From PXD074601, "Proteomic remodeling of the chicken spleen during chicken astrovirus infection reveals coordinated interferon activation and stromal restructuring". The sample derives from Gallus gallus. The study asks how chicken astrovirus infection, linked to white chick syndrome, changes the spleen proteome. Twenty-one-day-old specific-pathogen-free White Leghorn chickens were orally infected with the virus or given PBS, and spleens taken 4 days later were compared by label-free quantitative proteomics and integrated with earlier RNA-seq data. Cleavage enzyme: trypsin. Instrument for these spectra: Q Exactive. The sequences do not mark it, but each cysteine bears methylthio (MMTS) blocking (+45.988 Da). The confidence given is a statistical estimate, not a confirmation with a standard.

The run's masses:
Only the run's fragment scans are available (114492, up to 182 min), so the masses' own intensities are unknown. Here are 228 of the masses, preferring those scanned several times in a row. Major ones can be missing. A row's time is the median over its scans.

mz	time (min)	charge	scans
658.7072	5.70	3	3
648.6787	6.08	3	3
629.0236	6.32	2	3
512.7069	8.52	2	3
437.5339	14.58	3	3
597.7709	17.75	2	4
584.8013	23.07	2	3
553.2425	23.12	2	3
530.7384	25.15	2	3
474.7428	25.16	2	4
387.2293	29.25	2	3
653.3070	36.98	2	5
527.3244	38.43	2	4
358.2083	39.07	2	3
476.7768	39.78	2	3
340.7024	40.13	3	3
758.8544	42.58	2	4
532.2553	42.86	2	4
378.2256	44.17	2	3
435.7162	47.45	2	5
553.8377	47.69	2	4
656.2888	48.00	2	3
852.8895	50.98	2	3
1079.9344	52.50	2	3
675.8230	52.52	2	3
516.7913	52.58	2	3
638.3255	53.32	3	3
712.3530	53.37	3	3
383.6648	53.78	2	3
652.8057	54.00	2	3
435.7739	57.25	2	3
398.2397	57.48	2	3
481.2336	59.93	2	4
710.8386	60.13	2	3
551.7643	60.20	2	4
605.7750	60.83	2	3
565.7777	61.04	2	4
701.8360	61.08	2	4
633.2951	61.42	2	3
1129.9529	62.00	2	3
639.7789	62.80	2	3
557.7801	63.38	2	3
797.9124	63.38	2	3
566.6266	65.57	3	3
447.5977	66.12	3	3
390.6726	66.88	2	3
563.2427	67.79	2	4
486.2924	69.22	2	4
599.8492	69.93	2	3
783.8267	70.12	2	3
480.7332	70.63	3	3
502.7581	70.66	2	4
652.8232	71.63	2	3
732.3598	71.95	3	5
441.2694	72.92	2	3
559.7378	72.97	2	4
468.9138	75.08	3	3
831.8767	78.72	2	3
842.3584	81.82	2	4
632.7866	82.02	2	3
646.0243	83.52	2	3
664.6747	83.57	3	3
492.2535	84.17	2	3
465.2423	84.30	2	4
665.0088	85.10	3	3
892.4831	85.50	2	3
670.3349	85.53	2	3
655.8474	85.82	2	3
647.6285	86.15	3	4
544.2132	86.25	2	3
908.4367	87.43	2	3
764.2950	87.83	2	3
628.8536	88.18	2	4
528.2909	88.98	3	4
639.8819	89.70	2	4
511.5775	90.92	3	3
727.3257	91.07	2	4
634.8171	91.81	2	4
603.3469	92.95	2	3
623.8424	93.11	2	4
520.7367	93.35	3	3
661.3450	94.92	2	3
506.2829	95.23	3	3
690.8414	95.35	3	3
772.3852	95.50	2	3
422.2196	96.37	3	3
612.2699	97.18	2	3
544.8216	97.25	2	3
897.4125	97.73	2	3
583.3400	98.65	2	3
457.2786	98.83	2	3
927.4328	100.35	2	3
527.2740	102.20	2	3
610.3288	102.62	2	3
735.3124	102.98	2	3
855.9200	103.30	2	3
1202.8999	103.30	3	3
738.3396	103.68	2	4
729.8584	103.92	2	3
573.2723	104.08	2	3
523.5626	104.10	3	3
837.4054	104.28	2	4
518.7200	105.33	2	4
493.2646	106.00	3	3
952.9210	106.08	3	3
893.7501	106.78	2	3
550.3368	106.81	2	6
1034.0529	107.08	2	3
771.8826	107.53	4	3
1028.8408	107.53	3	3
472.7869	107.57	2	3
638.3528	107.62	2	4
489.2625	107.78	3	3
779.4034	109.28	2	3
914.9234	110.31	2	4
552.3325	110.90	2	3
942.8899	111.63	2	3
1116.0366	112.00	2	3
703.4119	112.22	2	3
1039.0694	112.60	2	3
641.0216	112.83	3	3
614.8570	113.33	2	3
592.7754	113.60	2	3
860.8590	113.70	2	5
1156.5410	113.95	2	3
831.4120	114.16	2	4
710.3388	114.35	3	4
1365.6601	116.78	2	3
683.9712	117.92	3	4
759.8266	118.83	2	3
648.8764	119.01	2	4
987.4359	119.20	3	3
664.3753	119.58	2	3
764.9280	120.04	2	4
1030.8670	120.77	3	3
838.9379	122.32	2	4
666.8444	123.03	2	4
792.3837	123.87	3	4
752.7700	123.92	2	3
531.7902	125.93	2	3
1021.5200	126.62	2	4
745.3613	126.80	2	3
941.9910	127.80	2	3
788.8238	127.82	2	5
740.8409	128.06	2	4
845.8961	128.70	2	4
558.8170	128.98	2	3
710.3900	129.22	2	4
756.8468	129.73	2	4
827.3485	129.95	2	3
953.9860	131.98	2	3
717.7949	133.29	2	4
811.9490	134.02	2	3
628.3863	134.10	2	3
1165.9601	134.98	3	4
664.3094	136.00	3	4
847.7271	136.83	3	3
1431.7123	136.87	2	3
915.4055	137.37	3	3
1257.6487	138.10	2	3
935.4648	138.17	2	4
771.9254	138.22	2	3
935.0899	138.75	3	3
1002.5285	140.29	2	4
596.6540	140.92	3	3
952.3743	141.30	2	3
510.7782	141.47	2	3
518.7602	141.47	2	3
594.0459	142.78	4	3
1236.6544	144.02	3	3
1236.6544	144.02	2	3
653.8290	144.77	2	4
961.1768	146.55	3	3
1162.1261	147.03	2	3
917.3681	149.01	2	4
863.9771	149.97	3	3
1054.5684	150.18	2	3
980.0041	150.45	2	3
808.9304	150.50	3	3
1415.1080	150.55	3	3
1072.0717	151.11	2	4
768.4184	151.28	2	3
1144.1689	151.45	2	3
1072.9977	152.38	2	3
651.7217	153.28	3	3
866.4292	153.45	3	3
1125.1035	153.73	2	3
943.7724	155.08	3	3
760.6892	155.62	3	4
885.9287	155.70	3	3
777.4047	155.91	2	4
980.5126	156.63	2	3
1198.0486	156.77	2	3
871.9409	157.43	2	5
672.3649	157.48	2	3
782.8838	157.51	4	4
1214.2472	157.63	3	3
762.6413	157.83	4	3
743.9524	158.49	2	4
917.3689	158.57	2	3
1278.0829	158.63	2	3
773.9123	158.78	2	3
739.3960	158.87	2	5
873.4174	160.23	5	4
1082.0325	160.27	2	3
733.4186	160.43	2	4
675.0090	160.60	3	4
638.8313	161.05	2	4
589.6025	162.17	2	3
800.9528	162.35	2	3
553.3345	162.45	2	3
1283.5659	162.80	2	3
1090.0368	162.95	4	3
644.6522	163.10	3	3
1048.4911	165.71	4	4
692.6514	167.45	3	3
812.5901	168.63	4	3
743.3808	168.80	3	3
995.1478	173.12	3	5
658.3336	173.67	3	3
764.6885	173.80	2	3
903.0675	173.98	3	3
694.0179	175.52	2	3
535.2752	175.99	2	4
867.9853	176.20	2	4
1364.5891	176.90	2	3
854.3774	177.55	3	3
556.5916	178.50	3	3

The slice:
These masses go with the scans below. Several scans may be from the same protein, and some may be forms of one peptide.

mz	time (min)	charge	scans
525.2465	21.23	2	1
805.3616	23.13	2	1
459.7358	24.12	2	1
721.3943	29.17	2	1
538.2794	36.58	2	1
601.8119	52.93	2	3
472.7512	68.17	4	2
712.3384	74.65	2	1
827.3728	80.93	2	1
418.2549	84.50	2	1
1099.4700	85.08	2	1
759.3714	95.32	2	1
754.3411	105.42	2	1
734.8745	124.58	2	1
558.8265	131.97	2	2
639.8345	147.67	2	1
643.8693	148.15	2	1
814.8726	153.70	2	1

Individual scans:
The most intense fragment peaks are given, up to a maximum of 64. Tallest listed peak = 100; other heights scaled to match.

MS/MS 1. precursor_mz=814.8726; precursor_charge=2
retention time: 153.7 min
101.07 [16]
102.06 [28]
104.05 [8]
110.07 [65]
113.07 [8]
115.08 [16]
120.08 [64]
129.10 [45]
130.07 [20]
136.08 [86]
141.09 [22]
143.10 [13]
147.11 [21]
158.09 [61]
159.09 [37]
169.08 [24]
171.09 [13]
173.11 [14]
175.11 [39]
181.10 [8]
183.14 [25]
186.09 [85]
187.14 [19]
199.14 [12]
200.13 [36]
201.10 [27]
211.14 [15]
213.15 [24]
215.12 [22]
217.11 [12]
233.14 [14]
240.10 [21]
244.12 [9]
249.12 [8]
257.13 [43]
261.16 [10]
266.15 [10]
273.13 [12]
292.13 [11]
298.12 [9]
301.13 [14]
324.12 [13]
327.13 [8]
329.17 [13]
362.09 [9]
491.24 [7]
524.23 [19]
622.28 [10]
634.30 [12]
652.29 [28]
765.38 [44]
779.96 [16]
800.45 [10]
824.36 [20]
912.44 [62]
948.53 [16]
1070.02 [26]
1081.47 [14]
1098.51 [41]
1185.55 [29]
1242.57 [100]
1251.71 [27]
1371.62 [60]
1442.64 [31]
Sequences that fit:
  NAAEGSWFIQSLCR with an M+1 precursor 99%
Peak labels:
101.07 [16] <imm Q>
102.06 [28] <imm E>
104.05 [8] <n/a>
110.07 [65] <n/a>
113.07 [8] <n/a>
115.08 [16] <n/a>
120.08 [64] <imm F>
129.10 [45] <n/a>
130.07 [20] <n/a>
136.08 [86] <n/a>
141.09 [22] <n/a>
143.10 [13] <n/a>
147.11 [21] <n/a>
158.09 [61] <a2>
159.09 [37] <n/a>
169.08 [24] <n/a>
171.09 [13] <n/a>
173.11 [14] <n/a>
175.11 [39] <n/a>
181.10 [8] <n/a>
183.14 [25] <n/a>
186.09 [85] <n/a>
187.14 [19] <n/a>
199.14 [12] <n/a>
200.13 [36] <n/a>
201.10 [27] <n/a>
211.14 [15] <n/a>
213.15 [24] <n/a>
215.12 [22] <n/a>
217.11 [12] <n/a>
233.14 [14] <n/a>
240.10 [21] <b3-17>
244.12 [9] <n/a>
249.12 [8] <n/a>
257.13 [43] <b3>
261.16 [10] <n/a>
266.15 [10] <n/a>
273.13 [12] <n/a>
292.13 [11] <n/a>
298.12 [9] <n/a>
301.13 [14] <n/a>
324.12 [13] <y2>
327.13 [8] <n/a>
329.17 [13] <n/a>
362.09 [9] <n/a>
491.24 [7] <n/a>
524.23 [19] <y4>
622.28 [10] <n/a>
634.30 [12] <n/a>
652.29 [28] <y5>
765.38 [44] <y6>
779.96 [16] <n/a>
800.45 [10] <n/a>
824.36 [20] <n/a>
912.44 [62] <y7>
948.53 [16] <n/a>
1070.02 [26] <n/a>
1081.47 [14] <n/a>
1098.51 [41] <y8>
1185.55 [29] <y9>
1242.57 [100] <y10>
1251.71 [27] <n/a>
1371.62 [60] <y11>
1442.64 [31] <y12>

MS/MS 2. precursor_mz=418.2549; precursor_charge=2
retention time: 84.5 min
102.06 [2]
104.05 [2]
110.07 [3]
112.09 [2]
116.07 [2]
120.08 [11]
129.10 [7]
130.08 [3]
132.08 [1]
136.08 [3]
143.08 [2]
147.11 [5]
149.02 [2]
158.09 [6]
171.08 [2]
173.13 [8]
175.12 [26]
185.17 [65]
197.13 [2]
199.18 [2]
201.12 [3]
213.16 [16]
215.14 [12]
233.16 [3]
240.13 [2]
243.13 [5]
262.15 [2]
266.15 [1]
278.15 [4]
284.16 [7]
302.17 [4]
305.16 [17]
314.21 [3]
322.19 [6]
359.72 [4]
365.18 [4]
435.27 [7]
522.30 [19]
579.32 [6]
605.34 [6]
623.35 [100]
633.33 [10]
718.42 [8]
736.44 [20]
Sequences that fit:
  VLTSLFR 99%
Peak labels:
102.06 [2] <n/a>
104.05 [2] <n/a>
110.07 [3] <n/a>
112.09 [2] <imm R-17>
116.07 [2] <n/a>
120.08 [11] <imm F>
129.10 [7] <n/a>
130.08 [3] <n/a>
132.08 [1] <n/a>
136.08 [3] <n/a>
143.08 [2] <n/a>
147.11 [5] <n/a>
149.02 [2] <n/a>
158.09 [6] <y1-17>
171.08 [2] <n/a>
173.13 [8] <int(SL-28)>
175.12 [26] <y1>
185.17 [65] <a2>
197.13 [2] <int(LT-18)>
199.18 [2] <n/a>
201.12 [3] <int(SL)>
213.16 [16] <b2>
215.14 [12] <int(LT)>
233.16 [3] <n/a>
240.13 [2] <n/a>
243.13 [5] <n/a>
262.15 [2] <n/a>
266.15 [1] <n/a>
278.15 [4] <n/a>
284.16 [7] <int(LTS-18)>
302.17 [4] <int(LTS)>
305.16 [17] <y2-17>
314.21 [3] <b3>
322.19 [6] <y2>
359.72 [4] <y6-18^2>
365.18 [4] <n/a>
435.27 [7] <y3>
522.30 [19] <y4>
579.32 [6] <n/a>
605.34 [6] <y5-18>
623.35 [100] <y5>
633.33 [10] <n/a>
718.42 [8] <y6-18>
736.44 [20] <y6>

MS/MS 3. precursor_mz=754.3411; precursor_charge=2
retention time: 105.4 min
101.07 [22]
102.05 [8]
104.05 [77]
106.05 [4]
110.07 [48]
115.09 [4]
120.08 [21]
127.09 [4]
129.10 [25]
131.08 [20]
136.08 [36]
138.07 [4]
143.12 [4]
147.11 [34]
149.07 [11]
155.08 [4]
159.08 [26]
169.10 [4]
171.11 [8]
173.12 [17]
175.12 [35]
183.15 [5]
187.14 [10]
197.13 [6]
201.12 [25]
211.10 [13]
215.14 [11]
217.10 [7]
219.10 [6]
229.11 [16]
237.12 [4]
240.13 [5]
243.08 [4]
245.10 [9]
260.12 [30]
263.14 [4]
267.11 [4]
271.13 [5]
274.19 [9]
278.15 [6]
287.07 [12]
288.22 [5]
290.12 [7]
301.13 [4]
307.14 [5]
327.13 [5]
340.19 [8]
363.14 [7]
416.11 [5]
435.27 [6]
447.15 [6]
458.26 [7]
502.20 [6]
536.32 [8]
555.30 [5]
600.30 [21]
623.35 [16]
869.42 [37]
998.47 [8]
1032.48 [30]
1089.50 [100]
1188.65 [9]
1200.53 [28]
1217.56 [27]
Sequences that fit:
  SAMQGYDMSTFIR with an M+1 precursor 99%
Peak labels:
101.07 [22] <imm Q>
102.05 [8] <n/a>
104.05 [77] <imm M>
106.05 [4] <n/a>
110.07 [48] <n/a>
115.09 [4] <n/a>
120.08 [21] <imm F>
127.09 [4] <n/a>
129.10 [25] <n/a>
131.08 [20] <n/a>
136.08 [36] <imm Y>
138.07 [4] <n/a>
143.12 [4] <n/a>
147.11 [34] <n/a>
149.07 [11] <n/a>
155.08 [4] <n/a>
159.08 [26] <n/a>
169.10 [4] <n/a>
171.11 [8] <n/a>
173.12 [17] <n/a>
175.12 [35] <y1>
183.15 [5] <n/a>
187.14 [10] <n/a>
197.13 [6] <n/a>
201.12 [25] <n/a>
211.10 [13] <n/a>
215.14 [11] <n/a>
217.10 [7] <n/a>
219.10 [6] <n/a>
229.11 [16] <n/a>
237.12 [4] <n/a>
240.13 [5] <n/a>
243.08 [4] <n/a>
245.10 [9] <n/a>
260.12 [30] <n/a>
263.14 [4] <n/a>
267.11 [4] <n/a>
271.13 [5] <n/a>
274.19 [9] <n/a>
278.15 [6] <n/a>
287.07 [12] <n/a>
288.22 [5] <n/a>
290.12 [7] <b3>
301.13 [4] <n/a>
307.14 [5] <n/a>
327.13 [5] <n/a>
340.19 [8] <n/a>
363.14 [7] <n/a>
416.11 [5] <n/a>
435.27 [6] <y3>
447.15 [6] <n/a>
458.26 [7] <n/a>
502.20 [6] <n/a>
536.32 [8] <y4>
555.30 [5] <n/a>
600.30 [21] <n/a>
623.35 [16] <y5>
869.42 [37] <y7>
998.47 [8] <n/a>
1032.48 [30] <y8>
1089.50 [100] <y9>
1188.65 [9] <n/a>
1200.53 [28] <y10-17>
1217.56 [27] <y10>

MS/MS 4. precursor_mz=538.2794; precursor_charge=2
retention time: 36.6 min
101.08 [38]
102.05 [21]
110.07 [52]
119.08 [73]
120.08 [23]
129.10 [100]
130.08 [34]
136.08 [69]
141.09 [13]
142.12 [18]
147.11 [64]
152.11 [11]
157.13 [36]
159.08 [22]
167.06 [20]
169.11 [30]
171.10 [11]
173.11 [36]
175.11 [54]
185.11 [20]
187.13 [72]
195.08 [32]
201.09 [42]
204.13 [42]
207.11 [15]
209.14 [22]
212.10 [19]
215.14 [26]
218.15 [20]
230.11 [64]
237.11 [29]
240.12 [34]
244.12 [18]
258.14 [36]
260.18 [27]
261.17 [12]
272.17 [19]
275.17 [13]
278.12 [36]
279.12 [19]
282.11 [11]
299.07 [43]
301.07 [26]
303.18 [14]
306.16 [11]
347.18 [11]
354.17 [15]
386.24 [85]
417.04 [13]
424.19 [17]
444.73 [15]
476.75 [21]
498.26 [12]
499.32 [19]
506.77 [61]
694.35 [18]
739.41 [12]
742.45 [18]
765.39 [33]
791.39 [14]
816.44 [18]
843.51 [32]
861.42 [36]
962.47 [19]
Sequences that fit:
  LTGGTNWQAK 55%
Peak labels:
101.08 [38] <n/a>
102.05 [21] <n/a>
110.07 [52] <n/a>
119.08 [73] <n/a>
120.08 [23] <n/a>
129.10 [100] <n/a>
130.08 [34] <n/a>
136.08 [69] <n/a>
141.09 [13] <n/a>
142.12 [18] <n/a>
147.11 [64] <n/a>
152.11 [11] <n/a>
157.13 [36] <n/a>
159.08 [22] <n/a>
167.06 [20] <n/a>
169.11 [30] <n/a>
171.10 [11] <n/a>
173.11 [36] <n/a>
175.11 [54] <n/a>
185.11 [20] <n/a>
187.13 [72] <n/a>
195.08 [32] <n/a>
201.09 [42] <n/a>
204.13 [42] <n/a>
207.11 [15] <n/a>
209.14 [22] <n/a>
212.10 [19] <n/a>
215.14 [26] <b2>
218.15 [20] <y2>
230.11 [64] <n/a>
237.11 [29] <n/a>
240.12 [34] <n/a>
244.12 [18] <n/a>
258.14 [36] <n/a>
260.18 [27] <n/a>
261.17 [12] <n/a>
272.17 [19] <n/a>
275.17 [13] <n/a>
278.12 [36] <n/a>
279.12 [19] <n/a>
282.11 [11] <n/a>
299.07 [43] <n/a>
301.07 [26] <n/a>
303.18 [14] <n/a>
306.16 [11] <n/a>
347.18 [11] <n/a>
354.17 [15] <n/a>
386.24 [85] <n/a>
417.04 [13] <n/a>
424.19 [17] <n/a>
444.73 [15] <n/a>
476.75 [21] <n/a>
498.26 [12] <n/a>
499.32 [19] <n/a>
506.77 [61] <n/a>
694.35 [18] <n/a>
739.41 [12] <n/a>
742.45 [18] <n/a>
765.39 [33] <n/a>
791.39 [14] <n/a>
816.44 [18] <n/a>
843.51 [32] <n/a>
861.42 [36] <y8>
962.47 [19] <y9>

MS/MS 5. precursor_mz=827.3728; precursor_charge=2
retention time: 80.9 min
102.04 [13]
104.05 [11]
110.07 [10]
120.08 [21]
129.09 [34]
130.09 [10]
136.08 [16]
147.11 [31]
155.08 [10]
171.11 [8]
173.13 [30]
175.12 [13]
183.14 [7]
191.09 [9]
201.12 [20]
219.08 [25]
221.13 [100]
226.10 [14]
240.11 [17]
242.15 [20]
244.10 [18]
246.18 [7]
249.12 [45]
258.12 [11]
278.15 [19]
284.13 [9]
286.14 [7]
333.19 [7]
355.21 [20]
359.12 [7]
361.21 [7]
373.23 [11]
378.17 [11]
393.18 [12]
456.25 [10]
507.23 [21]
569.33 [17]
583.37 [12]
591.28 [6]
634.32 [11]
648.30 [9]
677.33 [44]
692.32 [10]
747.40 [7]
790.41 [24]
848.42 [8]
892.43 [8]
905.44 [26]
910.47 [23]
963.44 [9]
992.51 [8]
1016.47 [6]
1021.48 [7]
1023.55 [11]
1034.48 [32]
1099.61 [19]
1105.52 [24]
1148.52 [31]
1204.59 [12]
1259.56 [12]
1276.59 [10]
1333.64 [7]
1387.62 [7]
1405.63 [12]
Sequences that fit:
  TFEQNEDLGLNDMK 99%
Peak labels:
102.04 [13] <n/a>
104.05 [11] <imm M>
110.07 [10] <n/a>
120.08 [21] <imm F>
129.09 [34] <n/a>
130.09 [10] <y1-17>
136.08 [16] <n/a>
147.11 [31] <n/a>
155.08 [10] <n/a>
171.11 [8] <int(LG)>
173.13 [30] <n/a>
175.12 [13] <n/a>
183.14 [7] <n/a>
191.09 [9] <n/a>
201.12 [20] <n/a>
219.08 [25] <n/a>
221.13 [100] <a2>
226.10 [14] <n/a>
240.11 [17] <n/a>
242.15 [20] <n/a>
244.10 [18] <n/a>
246.18 [7] <n/a>
249.12 [45] <b2>
258.12 [11] <n/a>
278.15 [19] <y2>
284.13 [9] <n/a>
286.14 [7] <int(DLG)>
333.19 [7] <n/a>
355.21 [20] <n/a>
359.12 [7] <n/a>
361.21 [7] <n/a>
373.23 [11] <n/a>
378.17 [11] <b3>
393.18 [12] <y3>
456.25 [10] <n/a>
507.23 [21] <y4>
569.33 [17] <n/a>
583.37 [12] <n/a>
591.28 [6] <n/a>
634.32 [11] <n/a>
648.30 [9] <n/a>
677.33 [44] <y6>
692.32 [10] <n/a>
747.40 [7] <n/a>
790.41 [24] <y7>
848.42 [8] <n/a>
892.43 [8] <n/a>
905.44 [26] <y8>
910.47 [23] <n/a>
963.44 [9] <n/a>
992.51 [8] <n/a>
1016.47 [6] <y9-18>
1021.48 [7] <n/a>
1023.55 [11] <n/a>
1034.48 [32] <y9>
1099.61 [19] <n/a>
1105.52 [24] <n/a>
1148.52 [31] <y10>
1204.59 [12] <n/a>
1259.56 [12] <y11-17>
1276.59 [10] <y11>
1333.64 [7] <n/a>
1387.62 [7] <y12-18>
1405.63 [12] <y12>

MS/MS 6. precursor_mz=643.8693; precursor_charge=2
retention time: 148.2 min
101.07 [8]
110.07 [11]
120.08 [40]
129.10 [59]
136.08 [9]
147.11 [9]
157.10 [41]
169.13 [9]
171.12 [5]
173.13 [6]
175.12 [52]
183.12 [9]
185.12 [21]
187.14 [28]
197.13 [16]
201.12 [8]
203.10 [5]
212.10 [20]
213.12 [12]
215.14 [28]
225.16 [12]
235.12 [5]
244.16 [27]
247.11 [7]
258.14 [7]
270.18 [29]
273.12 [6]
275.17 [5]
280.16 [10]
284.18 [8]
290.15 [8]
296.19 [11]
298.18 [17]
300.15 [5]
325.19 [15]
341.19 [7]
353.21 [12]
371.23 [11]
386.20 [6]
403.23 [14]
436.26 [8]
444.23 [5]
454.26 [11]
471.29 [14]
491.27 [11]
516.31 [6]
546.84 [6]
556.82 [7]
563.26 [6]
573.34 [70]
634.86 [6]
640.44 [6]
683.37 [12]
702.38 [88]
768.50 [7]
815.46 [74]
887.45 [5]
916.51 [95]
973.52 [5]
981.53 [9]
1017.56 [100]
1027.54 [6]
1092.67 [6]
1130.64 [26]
Sequences that fit:
  GVLTTIEGIIDR 99%
Peak labels:
101.07 [8] <n/a>
110.07 [11] <n/a>
120.08 [40] <n/a>
129.10 [59] <a2>
136.08 [9] <n/a>
147.11 [9] <n/a>
157.10 [41] <n/a>
169.13 [9] <n/a>
171.12 [5] <n/a>
173.13 [6] <n/a>
175.12 [52] <y1>
183.12 [9] <n/a>
185.12 [21] <n/a>
187.14 [28] <n/a>
197.13 [16] <int(LT-18)>
201.12 [8] <n/a>
203.10 [5] <int(TT)>
212.10 [20] <n/a>
213.12 [12] <n/a>
215.14 [28] <int(LT)>
225.16 [12] <n/a>
235.12 [5] <n/a>
244.16 [27] <n/a>
247.11 [7] <n/a>
258.14 [7] <n/a>
270.18 [29] <b3>
273.12 [6] <y2-17>
275.17 [5] <n/a>
280.16 [10] <n/a>
284.18 [8] <n/a>
290.15 [8] <y2>
296.19 [11] <n/a>
298.18 [17] <n/a>
300.15 [5] <int(IEG)>
325.19 [15] <n/a>
341.19 [7] <n/a>
353.21 [12] <n/a>
371.23 [11] <b4>
386.20 [6] <y3-17>
403.23 [14] <y3>
436.26 [8] <n/a>
444.23 [5] <n/a>
454.26 [11] <b5-18>
471.29 [14] <n/a>
491.27 [11] <n/a>
516.31 [6] <y4>
546.84 [6] <n/a>
556.82 [7] <y10-18^2>
563.26 [6] <n/a>
573.34 [70] <y5>
634.86 [6] <precursor-18^2>
640.44 [6] <n/a>
683.37 [12] <n/a>
702.38 [88] <y6>
768.50 [7] <n/a>
815.46 [74] <y7>
887.45 [5] <n/a>
916.51 [95] <y8>
973.52 [5] <n/a>
981.53 [9] <n/a>
1017.56 [100] <y9>
1027.54 [6] <n/a>
1092.67 [6] <n/a>
1130.64 [26] <y10>

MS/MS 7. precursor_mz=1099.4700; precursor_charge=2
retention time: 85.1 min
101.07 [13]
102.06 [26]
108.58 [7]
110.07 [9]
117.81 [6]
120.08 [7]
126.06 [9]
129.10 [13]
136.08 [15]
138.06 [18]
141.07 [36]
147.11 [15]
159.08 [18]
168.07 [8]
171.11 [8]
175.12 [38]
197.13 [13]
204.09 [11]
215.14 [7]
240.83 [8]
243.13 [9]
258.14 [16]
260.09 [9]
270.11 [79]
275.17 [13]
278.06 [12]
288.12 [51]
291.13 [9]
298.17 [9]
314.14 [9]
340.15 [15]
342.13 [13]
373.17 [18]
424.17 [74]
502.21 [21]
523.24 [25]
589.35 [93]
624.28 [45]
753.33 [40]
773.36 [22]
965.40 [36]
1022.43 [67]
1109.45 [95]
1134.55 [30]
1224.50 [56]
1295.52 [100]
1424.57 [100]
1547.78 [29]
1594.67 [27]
Sequences that fit:
  GTELDSGIEADSGPDETVCQK with an M+1 precursor 99%
Peak labels:
101.07 [13] <imm Q>
102.06 [26] <imm E>
108.58 [7] <n/a>
110.07 [9] <n/a>
117.81 [6] <n/a>
120.08 [7] <n/a>
126.06 [9] <n/a>
129.10 [13] <y1-18>
136.08 [15] <n/a>
138.06 [18] <n/a>
141.07 [36] <b2-18>
147.11 [15] <y1>
159.08 [18] <b2>
168.07 [8] <n/a>
171.11 [8] <int(GI)>
175.12 [38] <n/a>
197.13 [13] <n/a>
204.09 [11] <n/a>
215.14 [7] <int(EL-28)>
240.83 [8] <n/a>
243.13 [9] <int(EL)>
258.14 [16] <y2-17>
260.09 [9] <int(DSG)>
270.11 [79] <b3-18>
275.17 [13] <y2>
278.06 [12] <int(CQ)>
288.12 [51] <b3>
291.13 [9] <n/a>
298.17 [9] <n/a>
314.14 [9] <n/a>
340.15 [15] <n/a>
342.13 [13] <int(PDE)>
373.17 [18] <int(LDSG)>
424.17 [74] <y3>
502.21 [21] <n/a>
523.24 [25] <y4>
589.35 [93] <n/a>
624.28 [45] <y5>
753.33 [40] <y6>
773.36 [22] <b8>
965.40 [36] <y8>
1022.43 [67] <y9>
1109.45 [95] <y10>
1134.55 [30] <n/a>
1224.50 [56] <y11>
1295.52 [100] <y12>
1424.57 [100] <y13>
1547.78 [29] <n/a>
1594.67 [27] <y15>

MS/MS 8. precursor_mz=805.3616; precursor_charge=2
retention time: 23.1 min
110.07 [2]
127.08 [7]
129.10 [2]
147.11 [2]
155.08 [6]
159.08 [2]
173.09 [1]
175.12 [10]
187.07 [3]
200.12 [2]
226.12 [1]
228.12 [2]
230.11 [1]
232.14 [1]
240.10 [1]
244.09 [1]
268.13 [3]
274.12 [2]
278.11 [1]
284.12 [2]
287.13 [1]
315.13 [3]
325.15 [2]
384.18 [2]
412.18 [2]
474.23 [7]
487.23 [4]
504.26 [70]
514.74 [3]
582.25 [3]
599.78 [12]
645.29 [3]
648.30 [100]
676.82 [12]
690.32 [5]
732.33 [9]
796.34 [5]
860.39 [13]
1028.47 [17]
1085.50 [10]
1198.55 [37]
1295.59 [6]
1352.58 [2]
Sequences that fit:
  GEAGPP[Oxidation]GPAGASGNP[Oxidation]GER 75%
Peak labels:
110.07 [2] <n/a>
127.08 [7] <n/a>
129.10 [2] <n/a>
147.11 [2] <n/a>
155.08 [6] <int(GP)>
159.08 [2] <a2>
173.09 [1] <n/a>
175.12 [10] <y1>
187.07 [3] <b2>
200.12 [2] <n/a>
226.12 [1] <int(AGP)>
228.12 [2] <n/a>
230.11 [1] <a3>
232.14 [1] <n/a>
240.10 [1] <b3-18>
244.09 [1] <n/a>
268.13 [3] <int(GPP[Oxidation])>
274.12 [2] <n/a>
278.11 [1] <n/a>
284.12 [2] <n/a>
287.13 [1] <y2-17>
315.13 [3] <b4>
325.15 [2] <int(GPP[Oxidation]G)>
384.18 [2] <n/a>
412.18 [2] <b5>
474.23 [7] <y4>
487.23 [4] <n/a>
504.26 [70] <n/a>
514.74 [3] <y11^2>
582.25 [3] <b7>
599.78 [12] <y13^2>
645.29 [3] <y6>
648.30 [100] <y14^2>
676.82 [12] <y15^2>
690.32 [5] <n/a>
732.33 [9] <y7>
796.34 [5] <n/a>
860.39 [13] <y9>
1028.47 [17] <y11>
1085.50 [10] <y12>
1198.55 [37] <y13>
1295.59 [6] <y14>
1352.58 [2] <n/a>

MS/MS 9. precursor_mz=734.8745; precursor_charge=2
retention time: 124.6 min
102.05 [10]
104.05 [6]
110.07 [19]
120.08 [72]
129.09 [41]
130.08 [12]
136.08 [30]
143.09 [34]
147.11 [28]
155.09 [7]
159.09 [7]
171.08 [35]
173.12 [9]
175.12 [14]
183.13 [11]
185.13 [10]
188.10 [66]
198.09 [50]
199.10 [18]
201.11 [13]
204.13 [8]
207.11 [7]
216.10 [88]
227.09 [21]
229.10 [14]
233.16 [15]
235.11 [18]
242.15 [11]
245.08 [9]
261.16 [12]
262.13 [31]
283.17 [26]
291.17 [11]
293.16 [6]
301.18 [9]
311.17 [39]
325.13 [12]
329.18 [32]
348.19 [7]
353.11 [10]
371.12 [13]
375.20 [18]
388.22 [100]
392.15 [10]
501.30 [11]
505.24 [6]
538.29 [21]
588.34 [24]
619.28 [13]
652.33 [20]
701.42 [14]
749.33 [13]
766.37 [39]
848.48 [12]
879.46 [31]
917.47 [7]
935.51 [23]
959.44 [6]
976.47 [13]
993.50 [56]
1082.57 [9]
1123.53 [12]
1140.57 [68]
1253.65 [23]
Sequences that fit:
  NTLFNLNNYLDK 99%
Peak labels:
102.05 [10] <n/a>
104.05 [6] <n/a>
110.07 [19] <n/a>
120.08 [72] <imm F>
129.09 [41] <n/a>
130.08 [12] <n/a>
136.08 [30] <imm Y>
143.09 [34] <n/a>
147.11 [28] <y1>
155.09 [7] <n/a>
159.09 [7] <n/a>
171.08 [35] <n/a>
173.12 [9] <n/a>
175.12 [14] <n/a>
183.13 [11] <n/a>
185.13 [10] <n/a>
188.10 [66] <a2>
198.09 [50] <b2-18>
199.10 [18] <n/a>
201.11 [13] <n/a>
204.13 [8] <n/a>
207.11 [7] <n/a>
216.10 [88] <b2>
227.09 [21] <n/a>
229.10 [14] <n/a>
233.16 [15] <int(LF-28)>
235.11 [18] <n/a>
242.15 [11] <n/a>
245.08 [9] <n/a>
261.16 [12] <int(LF)>
262.13 [31] <n/a>
283.17 [26] <n/a>
291.17 [11] <n/a>
293.16 [6] <n/a>
301.18 [9] <n/a>
311.17 [39] <b3-18>
325.13 [12] <n/a>
329.18 [32] <b3>
348.19 [7] <n/a>
353.11 [10] <n/a>
371.12 [13] <n/a>
375.20 [18] <n/a>
388.22 [100] <n/a>
392.15 [10] <int(NNY)>
501.30 [11] <n/a>
505.24 [6] <int(LNNY)>
538.29 [21] <y4>
588.34 [24] <n/a>
619.28 [13] <n/a>
652.33 [20] <y5>
701.42 [14] <n/a>
749.33 [13] <n/a>
766.37 [39] <y6>
848.48 [12] <n/a>
879.46 [31] <y7>
917.47 [7] <n/a>
935.51 [23] <n/a>
959.44 [6] <n/a>
976.47 [13] <y8-17>
993.50 [56] <y8>
1082.57 [9] <n/a>
1123.53 [12] <n/a>
1140.57 [68] <y9>
1253.65 [23] <y10>
Another precursor seems to contribute: EDGSFSFLSLPSGK (2+), giving y2 204.13, b2 245.08, y3 291.17, y4 388.22, y5 501.30, y6 588.34, y7 701.42, y8 848.48

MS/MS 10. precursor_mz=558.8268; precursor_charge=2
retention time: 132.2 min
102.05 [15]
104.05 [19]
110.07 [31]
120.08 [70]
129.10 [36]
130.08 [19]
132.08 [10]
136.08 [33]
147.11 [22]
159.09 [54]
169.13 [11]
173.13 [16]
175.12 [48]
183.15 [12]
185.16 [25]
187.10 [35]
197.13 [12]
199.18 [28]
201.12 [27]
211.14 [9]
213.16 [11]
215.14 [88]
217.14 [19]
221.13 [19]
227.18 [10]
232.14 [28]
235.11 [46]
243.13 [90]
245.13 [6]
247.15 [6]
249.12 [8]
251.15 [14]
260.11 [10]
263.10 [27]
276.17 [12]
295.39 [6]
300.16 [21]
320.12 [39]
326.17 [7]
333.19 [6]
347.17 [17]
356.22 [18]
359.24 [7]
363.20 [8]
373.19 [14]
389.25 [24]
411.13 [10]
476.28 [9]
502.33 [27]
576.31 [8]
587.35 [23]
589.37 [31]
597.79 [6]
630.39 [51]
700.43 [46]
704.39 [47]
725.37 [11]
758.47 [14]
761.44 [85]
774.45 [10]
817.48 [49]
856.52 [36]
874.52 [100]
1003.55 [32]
Sequences that fit:
  LELMQILTR 85%
  LEIMQILTR 15%
I/L variants: identical fragment masses.
Peak labels under the best match:
102.05 [15] <imm E>
104.05 [19] <imm M>
110.07 [31] <n/a>
120.08 [70] <n/a>
129.10 [36] <n/a>
130.08 [19] <n/a>
132.08 [10] <n/a>
136.08 [33] <n/a>
147.11 [22] <n/a>
159.09 [54] <n/a>
169.13 [11] <n/a>
173.13 [16] <n/a>
175.12 [48] <y1>
183.15 [12] <n/a>
185.16 [25] <n/a>
187.10 [35] <n/a>
197.13 [12] <n/a>
199.18 [28] <n/a>
201.12 [27] <n/a>
211.14 [9] <n/a>
213.16 [11] <n/a>
215.14 [88] <a2>
217.14 [19] <n/a>
221.13 [19] <n/a>
227.18 [10] <n/a>
232.14 [28] <n/a>
235.11 [46] <n/a>
243.13 [90] <b2>
245.13 [6] <n/a>
247.15 [6] <n/a>
249.12 [8] <n/a>
251.15 [14] <n/a>
260.11 [10] <n/a>
263.10 [27] <n/a>
276.17 [12] <y2>
295.39 [6] <n/a>
300.16 [21] <n/a>
320.12 [39] <n/a>
326.17 [7] <n/a>
333.19 [6] <n/a>
347.17 [17] <n/a>
356.22 [18] <b3>
359.24 [7] <n/a>
363.20 [8] <n/a>
373.19 [14] <int(LMQ)>
389.25 [24] <y3>
411.13 [10] <n/a>
476.28 [9] <n/a>
502.33 [27] <y4>
576.31 [8] <n/a>
587.35 [23] <n/a>
589.37 [31] <n/a>
597.79 [6] <n/a>
630.39 [51] <y5>
700.43 [46] <n/a>
704.39 [47] <n/a>
725.37 [11] <n/a>
758.47 [14] <n/a>
761.44 [85] <y6>
774.45 [10] <n/a>
817.48 [49] <n/a>
856.52 [36] <n/a>
874.52 [100] <y7>
1003.55 [32] <y8>

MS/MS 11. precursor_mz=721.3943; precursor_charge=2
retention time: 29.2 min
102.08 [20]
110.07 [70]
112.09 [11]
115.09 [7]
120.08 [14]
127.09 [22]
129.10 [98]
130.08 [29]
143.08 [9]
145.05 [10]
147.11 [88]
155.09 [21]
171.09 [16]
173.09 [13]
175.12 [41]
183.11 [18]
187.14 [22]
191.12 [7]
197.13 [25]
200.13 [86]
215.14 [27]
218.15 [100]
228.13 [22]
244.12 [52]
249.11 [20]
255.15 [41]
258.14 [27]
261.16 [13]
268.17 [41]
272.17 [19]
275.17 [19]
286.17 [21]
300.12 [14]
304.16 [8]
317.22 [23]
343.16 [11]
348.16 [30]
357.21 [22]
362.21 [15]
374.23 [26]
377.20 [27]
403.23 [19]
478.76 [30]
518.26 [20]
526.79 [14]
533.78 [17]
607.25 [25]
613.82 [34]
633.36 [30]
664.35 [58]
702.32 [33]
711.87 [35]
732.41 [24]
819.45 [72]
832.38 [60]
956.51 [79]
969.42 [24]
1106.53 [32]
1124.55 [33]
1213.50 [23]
Sequences that fit:
  ITAAQHSVTGSAVAK with an M+1 precursor 99%
Peak labels:
102.08 [20] <n/a>
110.07 [70] <imm H>
112.09 [11] <n/a>
115.09 [7] <int(AA-28)>
120.08 [14] <n/a>
127.09 [22] <n/a>
129.10 [98] <y1-18>
130.08 [29] <n/a>
143.08 [9] <int(AA)>
145.05 [10] <n/a>
147.11 [88] <y1>
155.09 [21] <n/a>
171.09 [16] <n/a>
173.09 [13] <int(TA)>
175.12 [41] <n/a>
183.11 [18] <n/a>
187.14 [22] <a2>
191.12 [7] <n/a>
197.13 [25] <b2-18>
200.13 [86] <n/a>
215.14 [27] <b2>
218.15 [100] <y2>
228.13 [22] <n/a>
244.12 [52] <n/a>
249.11 [20] <n/a>
255.15 [41] <n/a>
258.14 [27] <int(VTG)>
261.16 [13] <n/a>
268.17 [41] <b3-18>
272.17 [19] <n/a>
275.17 [19] <n/a>
286.17 [21] <b3>
300.12 [14] <n/a>
304.16 [8] <n/a>
317.22 [23] <y3>
343.16 [11] <n/a>
348.16 [30] <n/a>
357.21 [22] <b4>
362.21 [15] <n/a>
374.23 [26] <n/a>
377.20 [27] <n/a>
403.23 [19] <n/a>
478.76 [30] <y10^2>
518.26 [20] <b11-18^2>
526.79 [14] <n/a>
533.78 [17] <y11-18^2>
607.25 [25] <n/a>
613.82 [34] <y13^2>
633.36 [30] <y7>
664.35 [58] <y14^2>
702.32 [33] <n/a>
711.87 [35] <n/a>
732.41 [24] <y8>
819.45 [72] <y9>
832.38 [60] <n/a>
956.51 [79] <y10>
969.42 [24] <n/a>
1106.53 [32] <n/a>
1124.55 [33] <b12>
1213.50 [23] <n/a>

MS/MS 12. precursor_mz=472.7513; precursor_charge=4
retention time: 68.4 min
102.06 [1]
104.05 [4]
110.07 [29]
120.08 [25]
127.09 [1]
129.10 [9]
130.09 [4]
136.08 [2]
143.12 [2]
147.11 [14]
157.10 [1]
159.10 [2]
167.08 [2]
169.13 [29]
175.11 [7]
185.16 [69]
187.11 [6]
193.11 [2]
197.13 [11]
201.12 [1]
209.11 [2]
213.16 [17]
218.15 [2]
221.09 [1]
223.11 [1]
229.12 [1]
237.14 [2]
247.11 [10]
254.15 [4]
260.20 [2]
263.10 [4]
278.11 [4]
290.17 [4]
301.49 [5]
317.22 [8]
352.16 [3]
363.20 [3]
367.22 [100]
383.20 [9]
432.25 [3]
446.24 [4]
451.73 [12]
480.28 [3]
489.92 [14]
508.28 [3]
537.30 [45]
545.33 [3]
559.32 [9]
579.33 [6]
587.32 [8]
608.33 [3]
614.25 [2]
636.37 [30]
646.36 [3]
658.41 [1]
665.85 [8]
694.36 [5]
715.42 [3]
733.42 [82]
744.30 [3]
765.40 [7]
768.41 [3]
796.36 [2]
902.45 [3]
Sequences that fit: no peptide assigned

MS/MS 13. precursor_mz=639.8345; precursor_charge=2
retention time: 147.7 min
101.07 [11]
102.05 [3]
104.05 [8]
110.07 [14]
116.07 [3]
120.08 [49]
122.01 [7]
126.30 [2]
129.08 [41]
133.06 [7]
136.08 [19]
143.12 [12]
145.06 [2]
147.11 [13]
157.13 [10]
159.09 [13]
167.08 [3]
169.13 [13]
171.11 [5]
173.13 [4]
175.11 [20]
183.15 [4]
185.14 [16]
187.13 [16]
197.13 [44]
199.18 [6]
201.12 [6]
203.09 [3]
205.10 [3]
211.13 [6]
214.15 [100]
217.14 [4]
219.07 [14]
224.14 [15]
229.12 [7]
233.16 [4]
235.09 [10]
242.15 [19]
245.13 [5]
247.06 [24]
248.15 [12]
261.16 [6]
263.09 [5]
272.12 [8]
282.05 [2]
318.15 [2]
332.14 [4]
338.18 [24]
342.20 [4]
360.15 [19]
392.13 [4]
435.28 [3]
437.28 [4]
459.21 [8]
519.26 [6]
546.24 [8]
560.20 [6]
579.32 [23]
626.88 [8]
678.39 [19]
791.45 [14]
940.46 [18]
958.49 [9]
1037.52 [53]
Sequences that fit:
  QIPCIVSMLTK 95%
Peak labels:
101.07 [11] <a1>
102.05 [3] <n/a>
104.05 [8] <imm M>
110.07 [14] <n/a>
116.07 [3] <n/a>
120.08 [49] <n/a>
122.01 [7] <n/a>
126.30 [2] <n/a>
129.08 [41] <n/a>
133.06 [7] <n/a>
136.08 [19] <n/a>
143.12 [12] <n/a>
145.06 [2] <n/a>
147.11 [13] <y1>
157.13 [10] <n/a>
159.09 [13] <n/a>
167.08 [3] <n/a>
169.13 [13] <n/a>
171.11 [5] <n/a>
173.13 [4] <n/a>
175.11 [20] <n/a>
183.15 [4] <n/a>
185.14 [16] <n/a>
187.13 [16] <n/a>
197.13 [44] <n/a>
199.18 [6] <n/a>
201.12 [6] <n/a>
203.09 [3] <n/a>
205.10 [3] <n/a>
211.13 [6] <n/a>
214.15 [100] <a2>
217.14 [4] <n/a>
219.07 [14] <n/a>
224.14 [15] <b2-18>
229.12 [7] <n/a>
233.16 [4] <n/a>
235.09 [10] <n/a>
242.15 [19] <b2>
245.13 [5] <n/a>
247.06 [24] <n/a>
248.15 [12] <n/a>
261.16 [6] <n/a>
263.09 [5] <n/a>
272.12 [8] <n/a>
282.05 [2] <n/a>
318.15 [2] <int(VSM)>
332.14 [4] <n/a>
338.18 [24] <n/a>
342.20 [4] <n/a>
360.15 [19] <n/a>
392.13 [4] <n/a>
435.28 [3] <n/a>
437.28 [4] <n/a>
459.21 [8] <int(PCIV)>
519.26 [6] <y9^2>
546.24 [8] <int(PCIVS)>
560.20 [6] <n/a>
579.32 [23] <y5>
626.88 [8] <n/a>
678.39 [19] <y6>
791.45 [14] <n/a>
940.46 [18] <y8>
958.49 [9] <n/a>
1037.52 [53] <y9>

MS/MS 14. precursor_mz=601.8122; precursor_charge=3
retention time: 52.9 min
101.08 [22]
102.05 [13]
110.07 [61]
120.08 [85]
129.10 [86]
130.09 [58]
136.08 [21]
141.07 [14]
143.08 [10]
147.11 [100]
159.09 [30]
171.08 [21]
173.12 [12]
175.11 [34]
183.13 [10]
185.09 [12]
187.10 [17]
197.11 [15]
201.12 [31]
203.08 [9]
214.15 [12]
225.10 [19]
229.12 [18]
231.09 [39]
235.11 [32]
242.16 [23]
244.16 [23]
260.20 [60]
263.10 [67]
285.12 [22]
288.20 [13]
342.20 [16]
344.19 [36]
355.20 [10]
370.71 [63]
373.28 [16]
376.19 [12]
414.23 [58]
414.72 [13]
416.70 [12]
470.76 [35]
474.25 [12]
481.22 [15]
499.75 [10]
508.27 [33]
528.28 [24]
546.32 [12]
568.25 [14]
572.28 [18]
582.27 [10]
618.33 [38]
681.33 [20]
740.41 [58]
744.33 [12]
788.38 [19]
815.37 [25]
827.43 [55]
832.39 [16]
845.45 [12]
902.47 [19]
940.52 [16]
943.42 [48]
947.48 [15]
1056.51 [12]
Sequences that fit: unassigned

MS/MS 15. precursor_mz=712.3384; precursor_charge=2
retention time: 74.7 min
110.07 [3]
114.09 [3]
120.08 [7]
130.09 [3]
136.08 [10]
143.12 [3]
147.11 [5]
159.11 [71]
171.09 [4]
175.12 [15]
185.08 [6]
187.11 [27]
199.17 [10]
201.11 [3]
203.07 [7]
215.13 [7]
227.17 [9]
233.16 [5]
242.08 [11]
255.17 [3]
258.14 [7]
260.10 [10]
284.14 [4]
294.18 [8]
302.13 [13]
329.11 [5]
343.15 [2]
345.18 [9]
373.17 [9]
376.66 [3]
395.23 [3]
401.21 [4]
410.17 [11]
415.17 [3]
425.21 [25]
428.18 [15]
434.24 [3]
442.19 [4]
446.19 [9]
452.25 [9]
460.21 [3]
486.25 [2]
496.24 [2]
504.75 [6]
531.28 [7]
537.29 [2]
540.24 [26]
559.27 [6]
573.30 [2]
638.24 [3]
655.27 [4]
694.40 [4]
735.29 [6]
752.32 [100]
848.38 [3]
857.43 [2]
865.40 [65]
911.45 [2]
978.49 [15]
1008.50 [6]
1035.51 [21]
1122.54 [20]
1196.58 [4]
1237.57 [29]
Sequences that fit:
  SVDSGILPDDSYR 99%
Peak labels:
110.07 [3] <n/a>
114.09 [3] <n/a>
120.08 [7] <n/a>
130.09 [3] <n/a>
136.08 [10] <imm Y>
143.12 [3] <n/a>
147.11 [5] <n/a>
159.11 [71] <a2>
171.09 [4] <n/a>
175.12 [15] <n/a>
185.08 [6] <n/a>
187.11 [27] <b2>
199.17 [10] <n/a>
201.11 [3] <n/a>
203.07 [7] <n/a>
215.13 [7] <n/a>
227.17 [9] <n/a>
233.16 [5] <n/a>
242.08 [11] <n/a>
255.17 [3] <n/a>
258.14 [7] <int(SGI)>
260.10 [10] <n/a>
284.14 [4] <n/a>
294.18 [8] <n/a>
302.13 [13] <b3>
329.11 [5] <n/a>
343.15 [2] <n/a>
345.18 [9] <n/a>
373.17 [9] <int(DSGI)>
376.66 [3] <y6^2>
395.23 [3] <n/a>
401.21 [4] <n/a>
410.17 [11] <n/a>
415.17 [3] <n/a>
425.21 [25] <y3>
428.18 [15] <b5-18>
434.24 [3] <n/a>
442.19 [4] <n/a>
446.19 [9] <b5>
452.25 [9] <n/a>
460.21 [3] <n/a>
486.25 [2] <n/a>
496.24 [2] <n/a>
504.75 [6] <n/a>
531.28 [7] <a6>
537.29 [2] <n/a>
540.24 [26] <y4>
559.27 [6] <b6>
573.30 [2] <n/a>
638.24 [3] <y5-17>
655.27 [4] <y5>
694.40 [4] <n/a>
735.29 [6] <y6-17>
752.32 [100] <y6>
848.38 [3] <y7-17>
857.43 [2] <n/a>
865.40 [65] <y7>
911.45 [2] <n/a>
978.49 [15] <y8>
1008.50 [6] <n/a>
1035.51 [21] <y9>
1122.54 [20] <y10>
1196.58 [4] <n/a>
1237.57 [29] <y11>

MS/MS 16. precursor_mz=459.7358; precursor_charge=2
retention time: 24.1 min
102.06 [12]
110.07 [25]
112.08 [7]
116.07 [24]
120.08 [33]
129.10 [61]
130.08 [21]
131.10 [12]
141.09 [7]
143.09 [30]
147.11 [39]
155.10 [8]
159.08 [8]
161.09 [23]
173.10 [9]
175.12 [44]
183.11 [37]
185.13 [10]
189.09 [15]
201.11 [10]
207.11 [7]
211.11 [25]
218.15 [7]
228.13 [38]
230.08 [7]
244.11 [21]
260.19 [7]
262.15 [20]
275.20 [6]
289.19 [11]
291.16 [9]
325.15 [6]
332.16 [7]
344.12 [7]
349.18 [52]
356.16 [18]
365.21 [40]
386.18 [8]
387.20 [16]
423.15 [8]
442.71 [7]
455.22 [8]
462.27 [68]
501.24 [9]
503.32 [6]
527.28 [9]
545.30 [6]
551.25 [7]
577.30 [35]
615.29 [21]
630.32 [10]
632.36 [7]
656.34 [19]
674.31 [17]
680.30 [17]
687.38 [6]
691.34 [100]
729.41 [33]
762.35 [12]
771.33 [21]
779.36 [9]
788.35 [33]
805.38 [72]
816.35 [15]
Sequences that fit:
  LNNDLSSR 99%
Peak labels:
102.06 [12] <n/a>
110.07 [25] <n/a>
112.08 [7] <n/a>
116.07 [24] <n/a>
120.08 [33] <n/a>
129.10 [61] <n/a>
130.08 [21] <n/a>
131.10 [12] <n/a>
141.09 [7] <n/a>
143.09 [30] <n/a>
147.11 [39] <n/a>
155.10 [8] <n/a>
159.08 [8] <n/a>
161.09 [23] <n/a>
173.10 [9] <n/a>
175.12 [44] <y1>
183.11 [37] <n/a>
185.13 [10] <n/a>
189.09 [15] <n/a>
201.11 [10] <n/a>
207.11 [7] <n/a>
211.11 [25] <b2-17>
218.15 [7] <n/a>
228.13 [38] <b2>
230.08 [7] <n/a>
244.11 [21] <n/a>
260.19 [7] <n/a>
262.15 [20] <n/a>
275.20 [6] <n/a>
289.19 [11] <n/a>
291.16 [9] <n/a>
325.15 [6] <b3-17>
332.16 [7] <y3-17>
344.12 [7] <int(NND)>
349.18 [52] <y3>
356.16 [18] <n/a>
365.21 [40] <n/a>
386.18 [8] <n/a>
387.20 [16] <n/a>
423.15 [8] <n/a>
442.71 [7] <n/a>
455.22 [8] <n/a>
462.27 [68] <y4>
501.24 [9] <n/a>
503.32 [6] <n/a>
527.28 [9] <n/a>
545.30 [6] <n/a>
551.25 [7] <n/a>
577.30 [35] <y5>
615.29 [21] <n/a>
630.32 [10] <n/a>
632.36 [7] <n/a>
656.34 [19] <n/a>
674.31 [17] <y6-17>
680.30 [17] <n/a>
687.38 [6] <n/a>
691.34 [100] <y6>
729.41 [33] <n/a>
762.35 [12] <n/a>
771.33 [21] <n/a>
779.36 [9] <n/a>
788.35 [33] <y7-17>
805.38 [72] <y7>
816.35 [15] <n/a>

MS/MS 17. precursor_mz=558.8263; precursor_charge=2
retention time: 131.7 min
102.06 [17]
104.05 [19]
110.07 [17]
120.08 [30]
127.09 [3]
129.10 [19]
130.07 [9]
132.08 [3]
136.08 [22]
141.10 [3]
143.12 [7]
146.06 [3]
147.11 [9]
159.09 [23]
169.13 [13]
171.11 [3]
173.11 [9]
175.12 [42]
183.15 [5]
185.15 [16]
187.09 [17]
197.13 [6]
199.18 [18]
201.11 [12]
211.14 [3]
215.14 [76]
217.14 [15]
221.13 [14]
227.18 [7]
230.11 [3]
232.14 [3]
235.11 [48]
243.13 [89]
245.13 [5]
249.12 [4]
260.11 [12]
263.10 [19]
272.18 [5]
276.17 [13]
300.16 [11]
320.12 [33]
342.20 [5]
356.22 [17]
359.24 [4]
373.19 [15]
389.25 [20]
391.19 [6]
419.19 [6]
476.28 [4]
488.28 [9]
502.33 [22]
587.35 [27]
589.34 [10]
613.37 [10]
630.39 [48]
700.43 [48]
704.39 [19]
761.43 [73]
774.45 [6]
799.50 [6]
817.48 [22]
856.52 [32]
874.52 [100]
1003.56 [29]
Same precursor as scan 10. Shared peaks include scan 10's y1, y2, y3, y4, y5, y6, y7 and y8.
Sequences that fit:
  LELMQILTR 85%
  LEIMQILTR 15%
I/L variants: identical fragment masses.
Peak labels under the best match:
102.06 [17] <imm E>
104.05 [19] <imm M>
110.07 [17] <n/a>
120.08 [30] <n/a>
127.09 [3] <n/a>
129.10 [19] <n/a>
130.07 [9] <n/a>
132.08 [3] <n/a>
136.08 [22] <n/a>
141.10 [3] <n/a>
143.12 [7] <n/a>
146.06 [3] <n/a>
147.11 [9] <n/a>
159.09 [23] <n/a>
169.13 [13] <n/a>
171.11 [3] <n/a>
173.11 [9] <n/a>
175.12 [42] <y1>
183.15 [5] <n/a>
185.15 [16] <n/a>
187.09 [17] <n/a>
197.13 [6] <n/a>
199.18 [18] <int(IL-28)>
201.11 [12] <n/a>
211.14 [3] <n/a>
215.14 [76] <a2>
217.14 [15] <int(LM-28)>
221.13 [14] <n/a>
227.18 [7] <int(IL)>
230.11 [3] <n/a>
232.14 [3] <n/a>
235.11 [48] <n/a>
243.13 [89] <b2>
245.13 [5] <int(LM)>
249.12 [4] <n/a>
260.11 [12] <int(MQ)>
263.10 [19] <n/a>
272.18 [5] <n/a>
276.17 [13] <y2>
300.16 [11] <n/a>
320.12 [33] <n/a>
342.20 [5] <n/a>
356.22 [17] <b3>
359.24 [4] <n/a>
373.19 [15] <int(LMQ)>
389.25 [20] <y3>
391.19 [6] <n/a>
419.19 [6] <n/a>
476.28 [4] <n/a>
488.28 [9] <n/a>
502.33 [22] <y4>
587.35 [27] <n/a>
589.34 [10] <n/a>
613.37 [10] <y5-17>
630.39 [48] <y5>
700.43 [48] <n/a>
704.39 [19] <n/a>
761.43 [73] <y6>
774.45 [6] <n/a>
799.50 [6] <n/a>
817.48 [22] <n/a>
856.52 [32] <n/a>
874.52 [100] <y7>
1003.56 [29] <y8>

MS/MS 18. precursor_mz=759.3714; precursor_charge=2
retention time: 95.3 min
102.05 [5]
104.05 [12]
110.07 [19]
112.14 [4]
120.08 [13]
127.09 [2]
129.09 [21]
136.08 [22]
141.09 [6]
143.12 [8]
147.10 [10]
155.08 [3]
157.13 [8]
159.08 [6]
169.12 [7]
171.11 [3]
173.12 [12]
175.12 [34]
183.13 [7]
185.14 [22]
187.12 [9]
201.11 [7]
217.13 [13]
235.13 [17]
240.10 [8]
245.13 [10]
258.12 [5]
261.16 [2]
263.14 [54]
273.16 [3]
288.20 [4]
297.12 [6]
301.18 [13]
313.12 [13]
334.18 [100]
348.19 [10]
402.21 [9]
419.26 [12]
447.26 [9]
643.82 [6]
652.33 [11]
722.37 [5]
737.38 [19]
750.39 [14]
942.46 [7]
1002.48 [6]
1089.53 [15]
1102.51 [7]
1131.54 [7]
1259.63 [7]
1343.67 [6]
Sequences that fit: no peptide assigned

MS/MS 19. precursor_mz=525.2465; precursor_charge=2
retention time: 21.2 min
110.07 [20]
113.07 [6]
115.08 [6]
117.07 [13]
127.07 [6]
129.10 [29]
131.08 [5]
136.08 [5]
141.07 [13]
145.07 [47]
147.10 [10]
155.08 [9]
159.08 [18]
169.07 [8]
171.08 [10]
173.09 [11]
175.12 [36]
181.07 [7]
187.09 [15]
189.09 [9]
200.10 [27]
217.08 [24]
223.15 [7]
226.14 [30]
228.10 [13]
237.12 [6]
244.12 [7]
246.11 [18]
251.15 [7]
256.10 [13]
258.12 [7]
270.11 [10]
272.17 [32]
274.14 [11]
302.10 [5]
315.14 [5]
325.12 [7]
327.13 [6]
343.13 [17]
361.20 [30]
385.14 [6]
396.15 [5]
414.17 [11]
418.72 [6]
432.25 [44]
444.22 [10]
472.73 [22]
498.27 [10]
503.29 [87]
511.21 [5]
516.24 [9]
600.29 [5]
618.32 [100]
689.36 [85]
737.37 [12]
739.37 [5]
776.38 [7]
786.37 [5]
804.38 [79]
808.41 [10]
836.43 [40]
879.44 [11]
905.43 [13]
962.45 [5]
Sequences that fit:
  SGTDADAASVR 99%
Peak labels:
110.07 [20] <n/a>
113.07 [6] <n/a>
115.08 [6] <n/a>
117.07 [13] <a2>
127.07 [6] <n/a>
129.10 [29] <n/a>
131.08 [5] <n/a>
136.08 [5] <n/a>
141.07 [13] <n/a>
145.07 [47] <n/a>
147.10 [10] <n/a>
155.08 [9] <n/a>
159.08 [18] <n/a>
169.07 [8] <n/a>
171.08 [10] <n/a>
173.09 [11] <n/a>
175.12 [36] <n/a>
181.07 [7] <n/a>
187.09 [15] <n/a>
189.09 [9] <int(TD-28)>
200.10 [27] <n/a>
217.08 [24] <int(TD)>
223.15 [7] <n/a>
226.14 [30] <n/a>
228.10 [13] <b3-18>
237.12 [6] <n/a>
244.12 [7] <n/a>
246.11 [18] <b3>
251.15 [7] <n/a>
256.10 [13] <n/a>
258.12 [7] <n/a>
270.11 [10] <n/a>
272.17 [32] <n/a>
274.14 [11] <n/a>
302.10 [5] <int(DAD)>
315.14 [5] <n/a>
325.12 [7] <n/a>
327.13 [6] <n/a>
343.13 [17] <n/a>
361.20 [30] <n/a>
385.14 [6] <n/a>
396.15 [5] <n/a>
414.17 [11] <n/a>
418.72 [6] <n/a>
432.25 [44] <y4>
444.22 [10] <y9-18^2>
472.73 [22] <y10-18^2>
498.27 [10] <n/a>
503.29 [87] <y5>
511.21 [5] <n/a>
516.24 [9] <precursor-18^2>
600.29 [5] <n/a>
618.32 [100] <y6>
689.36 [85] <y7>
737.37 [12] <n/a>
739.37 [5] <n/a>
776.38 [7] <n/a>
786.37 [5] <y8-18>
804.38 [79] <y8>
808.41 [10] <n/a>
836.43 [40] <n/a>
879.44 [11] <n/a>
905.43 [13] <y9>
962.45 [5] <y10>

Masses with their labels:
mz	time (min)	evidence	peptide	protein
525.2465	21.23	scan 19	SGTDADAASVR	CASP3
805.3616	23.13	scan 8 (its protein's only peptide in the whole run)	GEAGPP[Oxidation]GPAGASGNP[Oxidation]GER (uncertain)	COL3A1, if the peptide is right (rests on one peptide)
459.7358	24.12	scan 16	LNNDLSSR	CASP3
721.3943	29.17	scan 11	ITAAQHSVTGSAVAK with an M+1 precursor	PICALML
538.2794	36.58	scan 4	LTGGTNWQAK (uncertain)	PICALML, if the peptide is right
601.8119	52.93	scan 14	unassigned	-
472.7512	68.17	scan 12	unassigned	-
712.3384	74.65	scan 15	SVDSGILPDDSYR	CASP3
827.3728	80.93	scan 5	TFEQNEDLGLNDMK	ZPR1
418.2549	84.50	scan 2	VLTSLFR	CASP3
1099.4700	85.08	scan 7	GTELDSGIEADSGPDETVCQK with an M+1 precursor	CASP3
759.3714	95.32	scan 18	unassigned	-
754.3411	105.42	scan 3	SAMQGYDMSTFIR with an M+1 precursor	PICALML
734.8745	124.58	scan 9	NTLFNLNNYLDK	PICALML
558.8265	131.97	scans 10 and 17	LELMQILTR	CASP3
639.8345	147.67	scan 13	QIPCIVSMLTK	CASP3
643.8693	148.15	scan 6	GVLTTIEGIIDR	ZPR1
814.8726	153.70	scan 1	NAAEGSWFIQSLCR with an M+1 precursor	CASP3

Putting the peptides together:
- Scans 1, 2, 7, 10, 13, 15, 16, 17 and 19: 8 peptides of Caspase-3 (CASP3, O93417). These scans cover residues 34-46, 73-83, 95-102, 146-152, 173-193, 215-228, 237-245 and 267-277 of its 283 residues.
- Scans 3, 9 and 11: 3 peptides of Phosphatidylinositol-binding clathrin assembly protein (PICALML, A0A8V0YM69). These scans cover residues 10-24 and 101-125 of its 675 residues. Scan 4 may belong here too.
- Scans 5 and 6: 2 peptides of ZPR1 zinc finger (ZPR1, A0A8V0ZZK0). These scans cover residues 180-191 and 475-488 of its 500 residues.